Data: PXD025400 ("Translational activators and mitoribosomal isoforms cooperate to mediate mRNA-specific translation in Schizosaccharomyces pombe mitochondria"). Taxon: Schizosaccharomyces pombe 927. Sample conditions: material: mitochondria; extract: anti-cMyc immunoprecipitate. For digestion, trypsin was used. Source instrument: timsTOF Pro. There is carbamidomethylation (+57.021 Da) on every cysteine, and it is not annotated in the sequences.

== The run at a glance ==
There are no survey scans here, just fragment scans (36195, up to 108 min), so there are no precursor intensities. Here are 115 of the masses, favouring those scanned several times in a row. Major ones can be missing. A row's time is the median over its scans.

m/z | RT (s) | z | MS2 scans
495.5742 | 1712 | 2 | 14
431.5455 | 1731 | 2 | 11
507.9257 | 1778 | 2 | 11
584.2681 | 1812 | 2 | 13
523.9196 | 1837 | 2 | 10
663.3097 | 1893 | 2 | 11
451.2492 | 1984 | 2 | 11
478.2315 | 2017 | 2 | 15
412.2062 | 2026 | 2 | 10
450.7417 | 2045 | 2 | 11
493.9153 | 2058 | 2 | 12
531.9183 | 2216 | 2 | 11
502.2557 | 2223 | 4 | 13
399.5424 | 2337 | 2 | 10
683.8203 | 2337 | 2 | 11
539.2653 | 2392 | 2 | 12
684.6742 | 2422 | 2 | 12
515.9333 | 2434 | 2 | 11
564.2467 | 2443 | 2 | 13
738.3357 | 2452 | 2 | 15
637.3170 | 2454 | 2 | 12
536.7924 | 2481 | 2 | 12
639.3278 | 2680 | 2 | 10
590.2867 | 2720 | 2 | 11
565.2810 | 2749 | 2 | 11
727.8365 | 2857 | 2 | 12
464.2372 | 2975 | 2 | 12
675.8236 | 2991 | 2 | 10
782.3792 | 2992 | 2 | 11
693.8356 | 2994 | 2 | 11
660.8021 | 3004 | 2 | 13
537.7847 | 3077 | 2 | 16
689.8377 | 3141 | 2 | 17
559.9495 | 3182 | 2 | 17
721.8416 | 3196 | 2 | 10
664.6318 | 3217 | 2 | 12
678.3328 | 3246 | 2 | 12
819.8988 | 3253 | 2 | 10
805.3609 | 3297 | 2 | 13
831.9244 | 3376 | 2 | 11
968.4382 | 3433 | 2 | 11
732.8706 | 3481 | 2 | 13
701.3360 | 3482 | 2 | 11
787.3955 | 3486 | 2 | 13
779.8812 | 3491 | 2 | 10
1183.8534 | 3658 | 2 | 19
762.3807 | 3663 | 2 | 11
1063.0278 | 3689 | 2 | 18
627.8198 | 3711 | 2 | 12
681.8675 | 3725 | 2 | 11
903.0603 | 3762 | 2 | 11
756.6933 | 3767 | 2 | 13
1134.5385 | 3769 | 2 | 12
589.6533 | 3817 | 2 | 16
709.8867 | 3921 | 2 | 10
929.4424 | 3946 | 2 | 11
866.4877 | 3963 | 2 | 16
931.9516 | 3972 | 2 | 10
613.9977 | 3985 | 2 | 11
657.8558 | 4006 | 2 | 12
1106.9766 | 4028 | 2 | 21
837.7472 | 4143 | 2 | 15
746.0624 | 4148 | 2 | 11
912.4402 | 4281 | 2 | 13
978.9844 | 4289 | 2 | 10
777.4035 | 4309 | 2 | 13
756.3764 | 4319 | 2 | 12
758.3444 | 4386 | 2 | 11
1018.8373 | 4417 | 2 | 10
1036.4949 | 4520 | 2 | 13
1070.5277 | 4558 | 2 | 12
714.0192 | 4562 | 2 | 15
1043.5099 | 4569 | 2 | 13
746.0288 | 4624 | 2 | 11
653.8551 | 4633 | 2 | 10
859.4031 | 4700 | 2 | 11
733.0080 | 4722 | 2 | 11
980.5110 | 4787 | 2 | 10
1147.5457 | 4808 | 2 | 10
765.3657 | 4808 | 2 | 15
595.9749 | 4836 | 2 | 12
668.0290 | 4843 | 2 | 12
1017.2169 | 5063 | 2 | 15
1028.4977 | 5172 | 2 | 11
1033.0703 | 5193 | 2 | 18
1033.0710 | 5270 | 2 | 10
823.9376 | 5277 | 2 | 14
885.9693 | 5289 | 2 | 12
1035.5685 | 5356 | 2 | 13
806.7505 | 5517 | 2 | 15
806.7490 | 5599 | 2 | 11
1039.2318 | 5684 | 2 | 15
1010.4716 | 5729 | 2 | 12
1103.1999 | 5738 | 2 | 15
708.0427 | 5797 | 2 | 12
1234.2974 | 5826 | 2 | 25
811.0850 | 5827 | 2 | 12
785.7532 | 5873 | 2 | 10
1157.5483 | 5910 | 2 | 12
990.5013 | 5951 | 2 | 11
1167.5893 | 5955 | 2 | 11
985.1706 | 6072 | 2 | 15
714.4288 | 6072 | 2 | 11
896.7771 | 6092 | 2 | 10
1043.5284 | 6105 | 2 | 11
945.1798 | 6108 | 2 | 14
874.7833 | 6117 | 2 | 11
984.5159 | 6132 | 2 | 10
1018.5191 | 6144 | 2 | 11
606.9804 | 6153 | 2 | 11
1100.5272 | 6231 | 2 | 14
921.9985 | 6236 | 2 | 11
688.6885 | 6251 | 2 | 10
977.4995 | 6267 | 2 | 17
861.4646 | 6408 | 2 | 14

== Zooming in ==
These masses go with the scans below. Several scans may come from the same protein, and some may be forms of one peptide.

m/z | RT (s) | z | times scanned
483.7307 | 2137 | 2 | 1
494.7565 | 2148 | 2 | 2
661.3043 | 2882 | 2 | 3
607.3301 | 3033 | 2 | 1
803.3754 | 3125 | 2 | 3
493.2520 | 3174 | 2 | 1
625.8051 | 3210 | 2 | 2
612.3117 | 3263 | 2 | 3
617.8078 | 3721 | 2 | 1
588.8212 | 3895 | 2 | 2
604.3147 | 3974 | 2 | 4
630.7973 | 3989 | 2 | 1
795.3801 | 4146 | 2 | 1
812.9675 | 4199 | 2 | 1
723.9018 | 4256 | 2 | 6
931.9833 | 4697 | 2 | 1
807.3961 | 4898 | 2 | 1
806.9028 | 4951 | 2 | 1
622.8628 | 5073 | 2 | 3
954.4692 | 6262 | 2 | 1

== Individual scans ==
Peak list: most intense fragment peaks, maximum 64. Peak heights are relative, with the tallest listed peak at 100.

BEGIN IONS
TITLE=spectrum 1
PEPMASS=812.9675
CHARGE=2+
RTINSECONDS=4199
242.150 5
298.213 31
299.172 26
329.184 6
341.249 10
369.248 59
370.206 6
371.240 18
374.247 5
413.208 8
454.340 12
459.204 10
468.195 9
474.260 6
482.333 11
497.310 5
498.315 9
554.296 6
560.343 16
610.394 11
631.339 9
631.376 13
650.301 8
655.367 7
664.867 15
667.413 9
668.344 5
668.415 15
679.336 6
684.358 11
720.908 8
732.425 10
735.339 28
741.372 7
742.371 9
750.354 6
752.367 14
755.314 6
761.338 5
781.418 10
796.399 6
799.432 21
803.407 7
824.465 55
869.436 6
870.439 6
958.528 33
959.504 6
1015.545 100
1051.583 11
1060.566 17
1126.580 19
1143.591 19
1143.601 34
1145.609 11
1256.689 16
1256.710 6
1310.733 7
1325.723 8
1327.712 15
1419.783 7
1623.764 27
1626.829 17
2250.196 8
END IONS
Likeliest peptide: ALIAIQGPETASVVQK
Estimated confidence: 0.99
Protein: Probable aminomethyltransferase, mitochondrial (gcv1, O14110)
Annotation:
* 242.15 = int. IQ
* 298.21 = b3
* 299.17 = int. IQG
* 369.25 = b4
* 370.21 = int. AIQG
* 374.25 = y3
* 454.34 = a5
* 482.33 = b5
* 560.34 = y5
* 610.39 = b6
* 631.38 = y6
* 655.37 = y13-H2O 2+
* 667.41 = b7
* 720.91 = y14 2+
* 732.43 = y7
* 958.53 = y9
* 1015.55 = y10
* 1126.58 = y11-NH3
* 1143.60 = y11
* 1256.69 = y12
* 1327.71 = y13

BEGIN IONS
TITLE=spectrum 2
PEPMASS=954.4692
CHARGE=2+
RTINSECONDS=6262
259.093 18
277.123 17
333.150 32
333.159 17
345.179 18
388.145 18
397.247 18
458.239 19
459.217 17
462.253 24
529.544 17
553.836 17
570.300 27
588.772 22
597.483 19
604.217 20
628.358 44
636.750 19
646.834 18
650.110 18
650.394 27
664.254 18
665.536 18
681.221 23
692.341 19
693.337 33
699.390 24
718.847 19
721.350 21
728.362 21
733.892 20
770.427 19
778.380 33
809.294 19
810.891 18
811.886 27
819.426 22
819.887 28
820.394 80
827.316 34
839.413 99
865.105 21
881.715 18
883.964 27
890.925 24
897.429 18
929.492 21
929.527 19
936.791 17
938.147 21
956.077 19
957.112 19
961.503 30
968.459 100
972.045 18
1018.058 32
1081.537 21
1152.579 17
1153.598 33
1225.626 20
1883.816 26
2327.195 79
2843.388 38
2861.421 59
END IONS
Likeliest peptide: no confident match

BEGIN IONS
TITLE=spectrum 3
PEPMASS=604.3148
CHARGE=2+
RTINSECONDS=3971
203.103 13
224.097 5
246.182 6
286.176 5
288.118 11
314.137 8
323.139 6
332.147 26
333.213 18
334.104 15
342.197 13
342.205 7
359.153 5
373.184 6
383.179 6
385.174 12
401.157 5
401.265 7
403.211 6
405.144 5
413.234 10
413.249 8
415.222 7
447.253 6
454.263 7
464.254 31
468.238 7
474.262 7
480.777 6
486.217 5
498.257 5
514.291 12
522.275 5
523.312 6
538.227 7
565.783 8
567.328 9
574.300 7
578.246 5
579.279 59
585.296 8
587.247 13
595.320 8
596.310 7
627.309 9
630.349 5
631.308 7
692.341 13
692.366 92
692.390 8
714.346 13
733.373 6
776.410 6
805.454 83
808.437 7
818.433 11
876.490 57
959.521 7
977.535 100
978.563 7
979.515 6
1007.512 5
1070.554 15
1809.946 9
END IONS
Likeliest peptide: TETALLDMSVK
Estimated confidence: 0.99
Protein: Calcium-transporting ATPase 2 (pmc1, Q9HDW7)
Annotation:
* 203.10 = a2
* 246.18 = y2
* 286.18 = int. TAL
* 314.14 = b3-H2O
* 332.15 = b3
* 333.21 = y3
* 342.21 = int. LLD
* 385.17 = b4-H2O
* 415.22 = int. ETAL
* 464.25 = y4
* 498.26 = b5-H2O
* 579.28 = y5
* 595.32 = p-H2O 2+
* 692.37 = y6
* 805.45 = y7
* 876.49 = y8
* 959.52 = y9-H2O
* 977.54 = y9

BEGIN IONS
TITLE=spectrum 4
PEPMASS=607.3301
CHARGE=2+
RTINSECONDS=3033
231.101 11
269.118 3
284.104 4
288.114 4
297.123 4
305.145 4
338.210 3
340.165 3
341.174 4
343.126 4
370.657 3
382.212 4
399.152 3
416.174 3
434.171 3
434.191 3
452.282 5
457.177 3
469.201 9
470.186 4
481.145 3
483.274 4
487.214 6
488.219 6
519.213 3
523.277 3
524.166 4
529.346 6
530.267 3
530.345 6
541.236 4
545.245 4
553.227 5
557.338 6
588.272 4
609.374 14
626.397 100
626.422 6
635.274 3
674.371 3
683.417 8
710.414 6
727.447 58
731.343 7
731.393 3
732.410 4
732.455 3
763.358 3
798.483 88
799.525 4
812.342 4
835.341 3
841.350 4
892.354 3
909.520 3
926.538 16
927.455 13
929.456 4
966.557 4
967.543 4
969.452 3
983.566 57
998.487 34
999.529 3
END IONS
Likeliest peptide: TEGQATPLQLR
Estimated confidence: 0.99
Protein: Calcium-transporting ATPase 2 (pmc1, Q9HDW7)
Annotation:
* 231.10 = b2
* 399.15 = b4-NH3
* 416.17 = b4
* 469.20 = b5-H2O
* 470.19 = b5-NH3
* 483.27 = y9-H2O 2+
* 487.21 = b5
* 529.35 = y4
* 609.37 = y5-NH3
* 626.40 = y5
* 710.41 = y6-NH3
* 727.45 = y6
* 798.48 = y7
* 909.52 = y8-NH3
* 926.54 = y8
* 983.57 = y9

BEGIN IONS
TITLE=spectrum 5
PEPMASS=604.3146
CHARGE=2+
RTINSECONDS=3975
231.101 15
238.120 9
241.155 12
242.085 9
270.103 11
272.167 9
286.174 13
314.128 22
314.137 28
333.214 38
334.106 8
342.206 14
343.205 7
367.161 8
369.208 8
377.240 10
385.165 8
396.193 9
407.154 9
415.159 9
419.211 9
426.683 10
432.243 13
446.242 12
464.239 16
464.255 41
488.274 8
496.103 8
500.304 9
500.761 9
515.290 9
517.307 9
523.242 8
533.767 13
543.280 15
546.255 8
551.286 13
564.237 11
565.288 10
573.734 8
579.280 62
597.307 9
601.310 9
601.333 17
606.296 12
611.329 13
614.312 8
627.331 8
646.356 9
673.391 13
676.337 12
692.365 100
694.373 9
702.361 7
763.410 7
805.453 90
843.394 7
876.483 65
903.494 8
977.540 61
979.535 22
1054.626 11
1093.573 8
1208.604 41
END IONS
Same precursor as scan 3 and at about the same time. Recurring here: scan 3's y3, y4, y5, y6, y7, y8 and y9.
Likeliest peptide: TETALLDMSVK
Estimated confidence: 0.99
Protein: Calcium-transporting ATPase 2 (pmc1, Q9HDW7)
Annotation:
* 231.10 = b2
* 286.17 = int. TAL
* 314.14 = b3-H2O
* 333.21 = y3
* 334.11 = int. DMS
* 342.21 = int. LLD
* 385.17 = b4-H2O
* 446.24 = y4-H2O
* 464.26 = y4
* 579.28 = y5
* 611.33 = b6-H2O
* 692.37 = y6
* 805.45 = y7
* 876.48 = y8
* 977.54 = y9

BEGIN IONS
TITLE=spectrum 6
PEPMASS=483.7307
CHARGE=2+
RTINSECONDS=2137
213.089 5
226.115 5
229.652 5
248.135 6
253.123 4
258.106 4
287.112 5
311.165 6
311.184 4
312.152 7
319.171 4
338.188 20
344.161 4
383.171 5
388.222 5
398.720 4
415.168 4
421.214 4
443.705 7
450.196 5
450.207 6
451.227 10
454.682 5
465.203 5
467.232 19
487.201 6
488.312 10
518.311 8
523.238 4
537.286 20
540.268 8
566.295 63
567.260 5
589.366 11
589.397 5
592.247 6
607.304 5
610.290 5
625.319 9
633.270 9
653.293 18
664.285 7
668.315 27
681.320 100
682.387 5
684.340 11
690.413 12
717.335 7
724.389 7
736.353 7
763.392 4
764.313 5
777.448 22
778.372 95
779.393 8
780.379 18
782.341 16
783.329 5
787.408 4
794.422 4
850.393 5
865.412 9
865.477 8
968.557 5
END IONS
Likeliest peptide: TSPDVEYR
Estimated confidence: 0.99
Protein: Calcium-transporting ATPase 2 (pmc1, Q9HDW7)
Annotation:
* 213.09 = int. PD
* 338.19 = y2
* 450.20 = y3-NH3
* 467.23 = y3
* 566.30 = y4
* 664.29 = y5-NH3
* 681.32 = y5
* 778.37 = y6
* 865.41 = y7

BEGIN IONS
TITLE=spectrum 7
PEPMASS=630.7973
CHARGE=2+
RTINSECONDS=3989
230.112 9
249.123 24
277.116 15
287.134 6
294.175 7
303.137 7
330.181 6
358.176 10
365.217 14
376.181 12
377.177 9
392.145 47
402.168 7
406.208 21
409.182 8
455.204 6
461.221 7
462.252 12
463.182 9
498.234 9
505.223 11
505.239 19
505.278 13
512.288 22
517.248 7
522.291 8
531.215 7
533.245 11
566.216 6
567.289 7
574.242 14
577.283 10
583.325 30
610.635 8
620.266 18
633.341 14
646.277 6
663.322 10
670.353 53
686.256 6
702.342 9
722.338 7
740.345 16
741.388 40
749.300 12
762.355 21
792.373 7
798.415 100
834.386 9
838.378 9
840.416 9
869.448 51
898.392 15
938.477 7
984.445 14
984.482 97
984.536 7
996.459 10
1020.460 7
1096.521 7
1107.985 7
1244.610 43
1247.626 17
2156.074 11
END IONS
Likeliest peptide: FEDAGASAFAFK
Estimated confidence: 0.99
Protein: Calcium-transporting ATPase 2 (pmc1, Q9HDW7)
Annotation:
* 230.11 = int. ASA
* 249.12 = a2
* 277.12 = b2
* 287.13 = int. AGAS
* 365.22 = y3
* 392.15 = b3
* 463.18 = b4
* 512.29 = y4
* 583.33 = y5
* 670.35 = y6
* 741.39 = y7
* 749.30 = b8
* 798.42 = y8
* 869.45 = y9
* 984.48 = y10

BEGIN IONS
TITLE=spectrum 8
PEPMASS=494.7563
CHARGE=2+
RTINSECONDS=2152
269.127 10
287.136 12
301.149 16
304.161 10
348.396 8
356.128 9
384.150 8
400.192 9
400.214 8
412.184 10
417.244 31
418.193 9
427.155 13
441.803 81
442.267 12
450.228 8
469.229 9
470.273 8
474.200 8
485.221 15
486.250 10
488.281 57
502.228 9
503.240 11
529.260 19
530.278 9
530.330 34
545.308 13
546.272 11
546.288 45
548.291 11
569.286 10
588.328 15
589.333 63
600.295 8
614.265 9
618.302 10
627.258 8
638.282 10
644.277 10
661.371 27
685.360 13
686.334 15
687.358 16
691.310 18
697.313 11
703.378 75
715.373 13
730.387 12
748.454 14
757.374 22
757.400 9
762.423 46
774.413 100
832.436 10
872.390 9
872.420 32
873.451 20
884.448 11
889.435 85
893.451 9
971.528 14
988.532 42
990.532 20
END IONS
Likeliest peptide: VDANTAIER
Estimated confidence: 0.99
Protein: Calcium-transporting ATPase 2 (pmc1, Q9HDW7)
Annotation:
* 287.14 = y2-NH3
* 304.16 = y2
* 400.21 = y3-NH3
* 417.24 = y3
* 470.27 = y4-H2O
* 486.25 = p-NH3 2+
* 488.28 = y4
* 589.33 = y5
* 685.36 = b7
* 686.33 = y6-NH3
* 703.38 = y6
* 757.37 = y7-NH3
* 774.41 = y7
* 872.42 = y8-NH3
* 889.44 = y8

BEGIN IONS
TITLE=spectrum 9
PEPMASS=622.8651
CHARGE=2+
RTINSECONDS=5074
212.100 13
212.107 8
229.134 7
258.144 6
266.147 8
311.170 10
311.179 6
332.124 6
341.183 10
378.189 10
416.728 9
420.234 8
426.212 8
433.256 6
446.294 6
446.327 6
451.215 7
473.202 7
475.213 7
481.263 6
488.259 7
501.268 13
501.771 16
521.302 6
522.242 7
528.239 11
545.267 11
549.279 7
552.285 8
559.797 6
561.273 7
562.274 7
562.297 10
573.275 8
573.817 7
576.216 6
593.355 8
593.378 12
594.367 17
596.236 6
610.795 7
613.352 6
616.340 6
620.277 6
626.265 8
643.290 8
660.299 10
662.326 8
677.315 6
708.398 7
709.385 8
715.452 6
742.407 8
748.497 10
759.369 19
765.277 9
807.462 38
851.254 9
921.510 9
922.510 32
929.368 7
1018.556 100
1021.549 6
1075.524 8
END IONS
Likeliest peptide: LIPNVDFSVLK
Estimated confidence: 0.99
Protein: Probable aminomethyltransferase, mitochondrial (gcv1, O14110)
Annotation:
* 311.17 = int. PNV
* 446.29 = y4
* 501.27 = y9-NH3 2+
* 501.77 = y9-NH3 2+ iso1
* 593.36 = y5
* 660.30 = int. PNVDFS
* 708.40 = y6
* 807.46 = y7
* 921.51 = y8
* 1018.56 = y9

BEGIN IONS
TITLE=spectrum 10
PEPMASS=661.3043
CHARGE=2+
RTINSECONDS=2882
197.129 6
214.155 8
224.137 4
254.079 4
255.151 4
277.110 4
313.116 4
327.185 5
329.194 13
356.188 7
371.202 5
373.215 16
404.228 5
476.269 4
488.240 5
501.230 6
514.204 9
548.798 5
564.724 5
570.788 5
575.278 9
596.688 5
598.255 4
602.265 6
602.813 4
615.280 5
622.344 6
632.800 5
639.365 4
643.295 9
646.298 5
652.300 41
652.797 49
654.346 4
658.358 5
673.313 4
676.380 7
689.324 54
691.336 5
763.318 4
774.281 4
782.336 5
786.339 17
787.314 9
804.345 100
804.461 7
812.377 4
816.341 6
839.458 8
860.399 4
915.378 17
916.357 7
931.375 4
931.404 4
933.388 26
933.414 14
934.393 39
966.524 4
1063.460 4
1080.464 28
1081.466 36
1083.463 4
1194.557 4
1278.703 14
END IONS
Likeliest peptide: QLFEDNSDTPR
Estimated confidence: 0.99
Protein: Calcium-transporting ATPase 2 (pmc1, Q9HDW7)
Annotation:
* 214.16 = a2
* 224.14 = b2-H2O
* 356.19 = y3-NH3
* 371.20 = b3-H2O
* 373.22 = y3
* 488.24 = y4
* 501.23 = b4-NH3
* 575.28 = y5
* 615.28 = b5-H2O
* 652.30 = p-H2O 2+
* 652.80 = p-NH3 2+
* 689.32 = y6
* 786.34 = y7-H2O
* 787.31 = y7-NH3
* 804.35 = y7
* 816.34 = b7-H2O
* 915.38 = y8-H2O
* 916.36 = y8-NH3
* 931.38 = b8-H2O
* 933.39 = y8
* 1080.46 = y9
* 1081.47 = y9 iso1

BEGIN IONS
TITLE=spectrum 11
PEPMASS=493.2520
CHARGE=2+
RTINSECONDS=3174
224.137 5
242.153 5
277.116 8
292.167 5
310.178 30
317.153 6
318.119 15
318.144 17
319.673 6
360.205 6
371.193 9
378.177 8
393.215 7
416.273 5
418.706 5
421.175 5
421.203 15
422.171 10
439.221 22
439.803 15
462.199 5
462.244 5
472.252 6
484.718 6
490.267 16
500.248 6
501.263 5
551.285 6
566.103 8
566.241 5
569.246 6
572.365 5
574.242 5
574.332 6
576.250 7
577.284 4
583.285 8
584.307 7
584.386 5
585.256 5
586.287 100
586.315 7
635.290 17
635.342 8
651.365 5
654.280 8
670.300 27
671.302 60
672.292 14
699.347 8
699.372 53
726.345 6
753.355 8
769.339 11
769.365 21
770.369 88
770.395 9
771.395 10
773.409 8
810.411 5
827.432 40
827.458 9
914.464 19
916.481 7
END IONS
Likeliest peptide: ASGAIFEYK
Estimated confidence: 0.99
Protein: Calcium-transporting ATPase 2 (pmc1, Q9HDW7)
Annotation:
* 292.17 = y2-H2O
* 310.18 = y2
* 421.20 = y3-H2O
* 439.22 = y3
* 586.29 = y4
* 699.37 = y5
* 810.41 = y7-NH3
* 827.43 = y7
* 914.46 = y8

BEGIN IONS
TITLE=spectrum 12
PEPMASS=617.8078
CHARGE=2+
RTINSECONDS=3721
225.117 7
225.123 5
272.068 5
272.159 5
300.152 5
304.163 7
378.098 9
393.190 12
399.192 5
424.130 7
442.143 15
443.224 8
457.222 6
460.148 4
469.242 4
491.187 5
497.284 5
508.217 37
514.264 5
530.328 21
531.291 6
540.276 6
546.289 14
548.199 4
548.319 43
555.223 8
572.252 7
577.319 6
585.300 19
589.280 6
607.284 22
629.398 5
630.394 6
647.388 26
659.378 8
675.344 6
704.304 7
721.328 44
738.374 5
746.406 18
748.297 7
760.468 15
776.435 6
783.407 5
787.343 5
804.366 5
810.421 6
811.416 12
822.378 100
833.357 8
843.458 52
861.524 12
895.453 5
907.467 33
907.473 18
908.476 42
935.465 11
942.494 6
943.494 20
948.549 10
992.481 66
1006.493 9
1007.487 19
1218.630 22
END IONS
Likeliest peptide: ELGLTNVDSMR
Estimated confidence: 0.99
Protein: Calcium-transporting ATPase 2 (pmc1, Q9HDW7)
Annotation:
* 225.12 = b2-H2O
* 272.16 = a3
* 300.15 = b3
* 393.19 = y3
* 491.19 = y4-NH3
* 508.22 = y4
* 589.28 = y5-H2O
* 607.28 = y5
* 704.30 = y6-NH3
* 721.33 = y6
* 804.37 = y7-H2O
* 822.38 = y7
* 935.47 = y8
* 992.48 = y9

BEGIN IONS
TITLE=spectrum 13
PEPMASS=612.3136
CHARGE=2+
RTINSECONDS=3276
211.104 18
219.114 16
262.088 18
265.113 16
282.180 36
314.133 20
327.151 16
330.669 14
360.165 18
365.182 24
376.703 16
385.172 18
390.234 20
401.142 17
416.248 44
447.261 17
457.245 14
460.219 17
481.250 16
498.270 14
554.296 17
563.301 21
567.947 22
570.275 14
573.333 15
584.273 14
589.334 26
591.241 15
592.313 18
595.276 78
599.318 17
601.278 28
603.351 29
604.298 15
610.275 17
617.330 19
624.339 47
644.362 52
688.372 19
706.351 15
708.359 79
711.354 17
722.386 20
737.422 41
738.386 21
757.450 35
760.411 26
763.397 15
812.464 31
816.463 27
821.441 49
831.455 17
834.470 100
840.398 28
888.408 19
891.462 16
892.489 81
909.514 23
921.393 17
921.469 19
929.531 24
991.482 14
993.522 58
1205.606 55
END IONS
Against scan 3, the neutral mass is about 16.00 Da heavier. Shifted by that mass: scan 3's y5 to 595.28, y6 to 708.36, y7 to 821.44, y8 to 892.49, y9 to 993.52.
Likeliest peptide: TETALLDM(+15.99)SVK
Estimated confidence: 0.99
Protein: Calcium-transporting ATPase 2 (pmc1, Q9HDW7)
Annotation:
* 314.13 = b3-H2O
* 385.17 = b4-H2O
* 416.25 = y4-CH4SO
* 595.28 = y5
* 644.36 = y6-CH4SO
* 708.36 = y6
* 821.44 = y7
* 892.49 = y8
* 929.53 = y9-CH4SO
* 993.52 = y9

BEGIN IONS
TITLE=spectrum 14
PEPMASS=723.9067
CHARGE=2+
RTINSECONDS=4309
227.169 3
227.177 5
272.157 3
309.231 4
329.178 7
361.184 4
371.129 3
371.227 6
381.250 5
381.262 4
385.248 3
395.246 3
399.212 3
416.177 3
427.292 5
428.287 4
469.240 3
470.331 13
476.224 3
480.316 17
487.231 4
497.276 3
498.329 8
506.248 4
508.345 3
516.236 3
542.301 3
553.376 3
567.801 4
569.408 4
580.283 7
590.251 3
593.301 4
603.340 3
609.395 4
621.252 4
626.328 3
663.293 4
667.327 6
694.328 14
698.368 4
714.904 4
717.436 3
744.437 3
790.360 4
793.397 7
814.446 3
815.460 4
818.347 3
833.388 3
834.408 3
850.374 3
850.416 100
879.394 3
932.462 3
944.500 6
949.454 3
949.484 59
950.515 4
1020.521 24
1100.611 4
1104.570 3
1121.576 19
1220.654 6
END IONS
Likeliest peptide: LLVTAVGVNSFNGR
Estimated confidence: 0.99
Protein: Calcium-transporting ATPase 2 (pmc1, Q9HDW7)
Annotation:
* 227.18 = b2
* 371.23 = int. VTAV
* 385.25 = int. LVTA
* 427.29 = b4
* 470.33 = a5
* 476.22 = y4-NH3
* 480.32 = b5-H2O
* 498.33 = b5
* 580.28 = y5
* 694.33 = y6
* 714.90 = p-H2O 2+
* 793.40 = y7
* 833.39 = y8-NH3
* 850.42 = y8
* 932.46 = y9-NH3
* 949.48 = y9
* 1020.52 = y10
* 1121.58 = y11

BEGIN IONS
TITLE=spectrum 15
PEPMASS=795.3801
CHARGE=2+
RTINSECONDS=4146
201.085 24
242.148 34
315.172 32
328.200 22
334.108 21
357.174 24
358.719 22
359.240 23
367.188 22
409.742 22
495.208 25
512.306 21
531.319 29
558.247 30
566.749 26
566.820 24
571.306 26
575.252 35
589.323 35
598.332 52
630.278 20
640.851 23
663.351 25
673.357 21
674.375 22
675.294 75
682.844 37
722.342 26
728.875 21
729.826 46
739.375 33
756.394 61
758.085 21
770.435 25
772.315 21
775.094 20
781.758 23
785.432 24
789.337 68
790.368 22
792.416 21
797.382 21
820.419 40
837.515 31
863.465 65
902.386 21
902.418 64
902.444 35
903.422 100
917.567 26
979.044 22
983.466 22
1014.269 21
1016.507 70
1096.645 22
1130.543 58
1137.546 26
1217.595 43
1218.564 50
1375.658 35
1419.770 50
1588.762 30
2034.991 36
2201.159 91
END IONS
Likeliest peptide: LQMSDILNDDSNPK
Estimated confidence: 0.90
Protein: Calcium-transporting ATPase 2 (pmc1, Q9HDW7)
Annotation:
* 242.15 = b2
* 575.25 = b5
* 675.29 = y6
* 729.83 = y13-H2O 2+
* 772.32 = y7-NH3
* 789.34 = y7
* 902.42 = y8
* 1130.54 = y10

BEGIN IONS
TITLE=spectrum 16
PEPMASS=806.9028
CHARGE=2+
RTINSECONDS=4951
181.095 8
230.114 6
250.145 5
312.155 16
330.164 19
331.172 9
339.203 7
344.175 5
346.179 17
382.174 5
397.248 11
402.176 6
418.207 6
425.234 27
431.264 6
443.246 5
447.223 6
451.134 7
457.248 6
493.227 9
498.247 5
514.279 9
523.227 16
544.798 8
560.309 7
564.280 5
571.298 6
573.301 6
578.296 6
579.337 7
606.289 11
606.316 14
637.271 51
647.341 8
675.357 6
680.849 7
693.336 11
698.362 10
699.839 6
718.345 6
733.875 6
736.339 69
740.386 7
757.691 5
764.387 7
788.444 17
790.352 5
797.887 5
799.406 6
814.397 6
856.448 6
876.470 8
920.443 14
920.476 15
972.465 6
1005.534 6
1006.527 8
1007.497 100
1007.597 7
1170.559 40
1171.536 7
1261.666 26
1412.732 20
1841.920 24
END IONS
Likeliest peptide: DLTLYSIAVNSTCR
Estimated confidence: 0.99
Protein: Calcium-transporting ATPase 2 (pmc1, Q9HDW7)
Annotation:
* 312.16 = b3-H2O
* 330.16 = b3
* 425.23 = b4-H2O
* 443.25 = b4
* 523.23 = y4
* 606.32 = b5
* 637.27 = y5
* 693.34 = b6
* 736.34 = y6
* 740.39 = y13-H2O 2+
* 790.35 = y7-NH3
* 797.89 = p-H2O 2+
* 920.48 = y8
* 1007.50 = y9
* 1170.56 = y10

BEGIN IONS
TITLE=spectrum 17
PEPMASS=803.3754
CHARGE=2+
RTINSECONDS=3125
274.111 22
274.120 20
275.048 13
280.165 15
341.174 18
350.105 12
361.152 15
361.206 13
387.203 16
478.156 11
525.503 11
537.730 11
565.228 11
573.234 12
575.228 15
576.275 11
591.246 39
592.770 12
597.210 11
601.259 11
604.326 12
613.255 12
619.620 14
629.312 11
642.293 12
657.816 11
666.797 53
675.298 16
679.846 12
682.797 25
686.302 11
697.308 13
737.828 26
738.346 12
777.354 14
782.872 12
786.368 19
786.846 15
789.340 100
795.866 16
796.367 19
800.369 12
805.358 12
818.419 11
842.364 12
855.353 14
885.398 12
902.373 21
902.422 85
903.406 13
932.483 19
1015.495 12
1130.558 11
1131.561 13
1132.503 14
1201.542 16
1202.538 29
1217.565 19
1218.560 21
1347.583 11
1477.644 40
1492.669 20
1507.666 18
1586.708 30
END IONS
Relative to scan 15, this peptide measures about 15.99 Da heavier. Shared peaks include that scan's y6, y7 and y8. Moved by the same mass: that scan's b5 to 591.25.
Likeliest peptide: LQM(+15.99)SDILNDDSNPK
Estimated confidence: 0.99
Protein: Calcium-transporting ATPase 2 (pmc1, Q9HDW7)
Annotation:
* 350.11 = int. M(+15.99)SD
* 573.23 = b5-H2O
* 591.25 = b5
* 675.30 = y6
* 682.80 = y12 2+
* 737.83 = y13-H2O 2+
* 789.34 = y7
* 885.40 = y8-NH3
* 902.42 = y8
* 1015.50 = y9
* 1217.57 = y11
* 1218.56 = y11 iso1
* 1347.58 = y12-NH3
* 1492.67 = y13

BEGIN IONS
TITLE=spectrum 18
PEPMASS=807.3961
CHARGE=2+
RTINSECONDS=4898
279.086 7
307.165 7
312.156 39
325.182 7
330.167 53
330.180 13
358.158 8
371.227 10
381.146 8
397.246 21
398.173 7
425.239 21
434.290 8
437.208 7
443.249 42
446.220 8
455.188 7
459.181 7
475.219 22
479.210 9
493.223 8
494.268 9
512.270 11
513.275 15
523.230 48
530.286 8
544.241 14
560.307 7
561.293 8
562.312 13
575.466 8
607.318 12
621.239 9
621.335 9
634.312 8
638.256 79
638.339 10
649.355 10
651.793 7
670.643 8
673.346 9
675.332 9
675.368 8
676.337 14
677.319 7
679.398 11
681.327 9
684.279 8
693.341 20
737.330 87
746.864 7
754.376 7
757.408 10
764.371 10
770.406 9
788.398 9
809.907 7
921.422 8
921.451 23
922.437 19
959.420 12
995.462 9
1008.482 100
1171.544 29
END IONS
Against scan 16, the neutral mass is about 0.99 Da heavier. The peaks in common include scan 16's b3, b4, b6 and y4. Moved by the same mass: that scan's y5 to 638.26, y6 to 737.33, y8 to 921.45, y9 to 1008.48, y10 to 1171.54.
Likeliest peptide: DLTLYSIAVN(+0.98)STCR
Estimated confidence: 0.99
Protein: Calcium-transporting ATPase 2 (pmc1, Q9HDW7)
Annotation:
* 312.16 = b3-H2O
* 330.17 = b3
* 371.23 = int. SIAV
* 425.24 = b4-H2O
* 443.25 = b4
* 523.23 = y4
* 621.24 = y5-NH3
* 634.31 = y11-NH3 2+
* 638.26 = y5
* 675.33 = b6-H2O
* 693.34 = b6
* 737.33 = y6
* 921.45 = y8
* 1008.48 = y9
* 1171.54 = y10

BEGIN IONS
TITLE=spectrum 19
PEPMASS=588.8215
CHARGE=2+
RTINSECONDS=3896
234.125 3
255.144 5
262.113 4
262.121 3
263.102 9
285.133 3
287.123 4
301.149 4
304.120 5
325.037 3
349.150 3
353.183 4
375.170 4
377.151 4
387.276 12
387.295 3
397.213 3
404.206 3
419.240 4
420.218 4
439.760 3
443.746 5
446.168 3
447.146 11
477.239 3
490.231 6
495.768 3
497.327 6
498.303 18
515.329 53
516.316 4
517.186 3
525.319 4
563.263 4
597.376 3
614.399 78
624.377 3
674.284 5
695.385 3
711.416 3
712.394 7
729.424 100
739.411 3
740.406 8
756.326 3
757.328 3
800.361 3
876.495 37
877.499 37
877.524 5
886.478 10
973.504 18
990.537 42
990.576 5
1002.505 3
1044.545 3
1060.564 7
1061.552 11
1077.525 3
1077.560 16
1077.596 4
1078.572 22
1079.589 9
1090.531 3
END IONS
Likeliest peptide: VSNFDVQVLR
Estimated confidence: 0.99
Protein: Calcium-transporting ATPase 2 (pmc1, Q9HDW7)
Annotation:
* 263.10 = int. FD
* 301.15 = b3
* 349.15 = int. SNF
* 387.28 = y3
* 490.23 = int. FDVQ
* 495.77 = y8 2+
* 498.30 = y4-NH3
* 515.33 = y4
* 597.38 = y5-NH3
* 614.40 = y5
* 711.42 = y6-H2O
* 712.39 = y6-NH3
* 729.42 = y6
* 876.50 = y7
* 877.50 = y7 iso1
* 973.50 = y8-NH3
* 990.54 = y8
* 1077.56 = y9

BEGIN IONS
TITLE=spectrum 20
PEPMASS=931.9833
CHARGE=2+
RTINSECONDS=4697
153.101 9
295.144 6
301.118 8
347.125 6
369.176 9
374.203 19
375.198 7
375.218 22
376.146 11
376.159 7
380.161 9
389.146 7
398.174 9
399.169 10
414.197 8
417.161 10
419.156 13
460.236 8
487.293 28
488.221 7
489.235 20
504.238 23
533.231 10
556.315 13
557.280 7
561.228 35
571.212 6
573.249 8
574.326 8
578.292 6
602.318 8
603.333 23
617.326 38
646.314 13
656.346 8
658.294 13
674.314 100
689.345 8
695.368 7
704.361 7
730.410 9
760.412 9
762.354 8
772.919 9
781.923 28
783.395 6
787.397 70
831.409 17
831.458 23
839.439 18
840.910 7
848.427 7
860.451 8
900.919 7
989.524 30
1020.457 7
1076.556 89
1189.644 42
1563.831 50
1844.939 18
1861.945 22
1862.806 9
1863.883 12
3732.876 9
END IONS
Likeliest peptide: NADPYLISGTTILEGNGK
Estimated confidence: 0.99
Protein: Calcium-transporting ATPase 2 (pmc1, Q9HDW7)
Annotation:
* 301.12 = b3
* 375.20 = y4
* 380.16 = b4-H2O
* 414.20 = int. LEGN
* 487.29 = int. PYLI
* 489.24 = int. DPYL
* 504.24 = y5
* 561.23 = b5
* 574.33 = int. PYLIS
* 617.33 = y6
* 674.31 = b6
* 730.41 = y7
* 772.92 = y15-H2O 2+
* 781.92 = y15 2+
* 787.40 = b7
* 831.46 = y8
* 839.44 = y16 2+
* 989.52 = y10
* 1076.56 = y11
* 1189.64 = y12

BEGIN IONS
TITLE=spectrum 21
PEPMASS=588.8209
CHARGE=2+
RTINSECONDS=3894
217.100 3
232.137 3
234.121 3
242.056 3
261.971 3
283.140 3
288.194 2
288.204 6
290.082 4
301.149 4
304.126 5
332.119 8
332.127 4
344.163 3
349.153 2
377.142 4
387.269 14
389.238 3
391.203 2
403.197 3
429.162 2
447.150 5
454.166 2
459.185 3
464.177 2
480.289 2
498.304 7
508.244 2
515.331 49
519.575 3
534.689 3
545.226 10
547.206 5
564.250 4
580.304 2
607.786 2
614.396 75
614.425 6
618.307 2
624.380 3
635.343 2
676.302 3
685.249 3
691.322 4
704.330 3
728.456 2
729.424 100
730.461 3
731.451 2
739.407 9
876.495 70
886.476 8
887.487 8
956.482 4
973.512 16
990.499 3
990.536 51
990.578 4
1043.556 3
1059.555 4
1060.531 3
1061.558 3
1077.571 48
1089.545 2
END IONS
The same precursor as scan 19 and at about the same time. Recurring here: that scan's b3, y3, y4, y5, y6, y7, y8 and y9.
Likeliest peptide: VSNFDVQVLR
Estimated confidence: 0.99
Protein: Calcium-transporting ATPase 2 (pmc1, Q9HDW7)
Annotation:
* 283.14 = b3-H2O
* 288.20 = y2
* 301.15 = b3
* 349.15 = int. SNF
* 387.27 = y3
* 464.18 = int. SNFD
* 498.30 = y4-NH3
* 515.33 = y4
* 580.30 = p-NH3 2+
* 614.40 = y5
* 729.42 = y6
* 876.50 = y7
* 973.51 = y8-NH3
* 990.54 = y8
* 1059.56 = y9-H2O
* 1060.53 = y9-NH3
* 1077.57 = y9

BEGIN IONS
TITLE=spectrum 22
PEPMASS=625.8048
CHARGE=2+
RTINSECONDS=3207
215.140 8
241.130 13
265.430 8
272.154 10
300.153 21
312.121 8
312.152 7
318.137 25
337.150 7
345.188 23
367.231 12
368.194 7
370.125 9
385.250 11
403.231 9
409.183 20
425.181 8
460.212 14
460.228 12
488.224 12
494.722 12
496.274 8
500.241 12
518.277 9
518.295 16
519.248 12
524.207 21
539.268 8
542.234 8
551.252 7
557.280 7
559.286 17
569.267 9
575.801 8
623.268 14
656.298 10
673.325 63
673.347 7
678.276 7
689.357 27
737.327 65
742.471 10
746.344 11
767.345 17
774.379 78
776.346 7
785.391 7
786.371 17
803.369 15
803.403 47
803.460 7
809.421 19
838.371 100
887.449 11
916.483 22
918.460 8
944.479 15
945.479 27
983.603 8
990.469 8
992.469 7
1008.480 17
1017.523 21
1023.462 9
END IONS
Against scan 12, this peptide measures about 15.99 Da heavier. Recurring here: scan 12's b3. Moved by the same mass: that scan's y3 to 409.18, y4 to 524.21, y6 to 737.33, y7 to 838.37, y9 to 1008.48.
Likeliest peptide: ELGLTNVDSM(+15.99)R
Estimated confidence: 0.99
Protein: Calcium-transporting ATPase 2 (pmc1, Q9HDW7)
Annotation:
* 215.14 = a2
* 300.15 = b3
* 345.19 = y3-CH4SO
* 409.18 = y3
* 460.21 = y4-CH4SO
* 496.27 = b5-H2O
* 524.21 = y4
* 673.33 = y6-CH4SO
* 737.33 = y6
* 838.37 = y7
* 887.45 = y8-CH4SO
* 944.48 = y9-CH4SO
* 990.47 = y9-H2O
* 1008.48 = y9
Likely co-fragmented peptide: SFTINGNIGNSK (2+, m/z 626.32): y5 518.30, y7 689.36, y9 916.48, y10 1017.52

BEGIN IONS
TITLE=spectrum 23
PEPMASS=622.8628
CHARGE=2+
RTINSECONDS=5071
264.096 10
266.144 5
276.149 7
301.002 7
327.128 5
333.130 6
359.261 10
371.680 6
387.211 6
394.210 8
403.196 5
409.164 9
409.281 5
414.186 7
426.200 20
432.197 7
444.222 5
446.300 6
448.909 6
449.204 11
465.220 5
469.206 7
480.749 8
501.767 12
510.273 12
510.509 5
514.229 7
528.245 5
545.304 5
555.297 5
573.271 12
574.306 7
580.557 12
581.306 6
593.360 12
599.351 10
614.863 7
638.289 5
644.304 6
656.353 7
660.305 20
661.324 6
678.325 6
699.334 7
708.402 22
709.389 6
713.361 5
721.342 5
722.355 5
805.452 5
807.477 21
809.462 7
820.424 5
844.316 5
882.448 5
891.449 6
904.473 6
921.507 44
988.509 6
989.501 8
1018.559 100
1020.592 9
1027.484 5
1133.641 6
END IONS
The same precursor as scan 9 and at about the same time. Shared peaks include that scan's y4, y5, y6, y7, y8 and y9.
Likeliest peptide: LIPNVDFSVLK
Estimated confidence: 0.99
Protein: Probable aminomethyltransferase, mitochondrial (gcv1, O14110)
Annotation:
* 359.26 = y3
* 426.20 = int. PNVD
* 446.30 = y4
* 449.20 = int. VDFS
* 573.27 = int. PNVDF
* 593.36 = y5
* 660.31 = int. PNVDFS
* 708.40 = y6
* 807.48 = y7
* 904.47 = y8-NH3
* 921.51 = y8
* 1018.56 = y9

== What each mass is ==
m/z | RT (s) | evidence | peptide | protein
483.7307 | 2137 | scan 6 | TSPDVEYR | pmc1
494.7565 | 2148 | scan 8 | VDANTAIER | pmc1
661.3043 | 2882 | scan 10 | QLFEDNSDTPR | pmc1
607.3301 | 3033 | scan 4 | TEGQATPLQLR | pmc1
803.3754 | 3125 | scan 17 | LQM(+15.99)SDILNDDSNPK | pmc1
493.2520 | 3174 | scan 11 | ASGAIFEYK | pmc1
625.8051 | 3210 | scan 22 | ELGLTNVDSM(+15.99)R | pmc1
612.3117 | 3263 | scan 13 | TETALLDM(+15.99)SVK | pmc1
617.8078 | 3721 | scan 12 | ELGLTNVDSMR | pmc1
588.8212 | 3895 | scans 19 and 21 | VSNFDVQVLR | pmc1
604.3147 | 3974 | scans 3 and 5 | TETALLDMSVK | pmc1
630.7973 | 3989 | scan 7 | FEDAGASAFAFK | pmc1
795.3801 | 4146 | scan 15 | LQMSDILNDDSNPK | pmc1
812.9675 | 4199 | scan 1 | ALIAIQGPETASVVQK | gcv1
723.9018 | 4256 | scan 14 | LLVTAVGVNSFNGR | pmc1
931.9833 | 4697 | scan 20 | NADPYLISGTTILEGNGK | pmc1
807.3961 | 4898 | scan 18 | DLTLYSIAVN(+0.98)STCR | pmc1
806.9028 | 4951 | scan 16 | DLTLYSIAVNSTCR | pmc1
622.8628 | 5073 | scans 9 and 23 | LIPNVDFSVLK | gcv1
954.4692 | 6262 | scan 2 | no label | -

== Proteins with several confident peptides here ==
- Scans 1, 9 and 23: 2 peptides of Probable aminomethyltransferase, mitochondrial (gcv1, O14110). These scans cover residues 165-191 of its 387 residues.
- Scans 3, 4, 5, 6, 7, 8, 10, 11, 12, 13, 14, 15, 16, 17, 18, 19, 20, 21 and 22: 13 peptides of Calcium-transporting ATPase 2 (pmc1, Q9HDW7). These scans cover residues 170-183, 311-320, 375-391, 393-424, 431-441, 588-599, 607-631, 637-658 and 675-683 of its 1292 residues.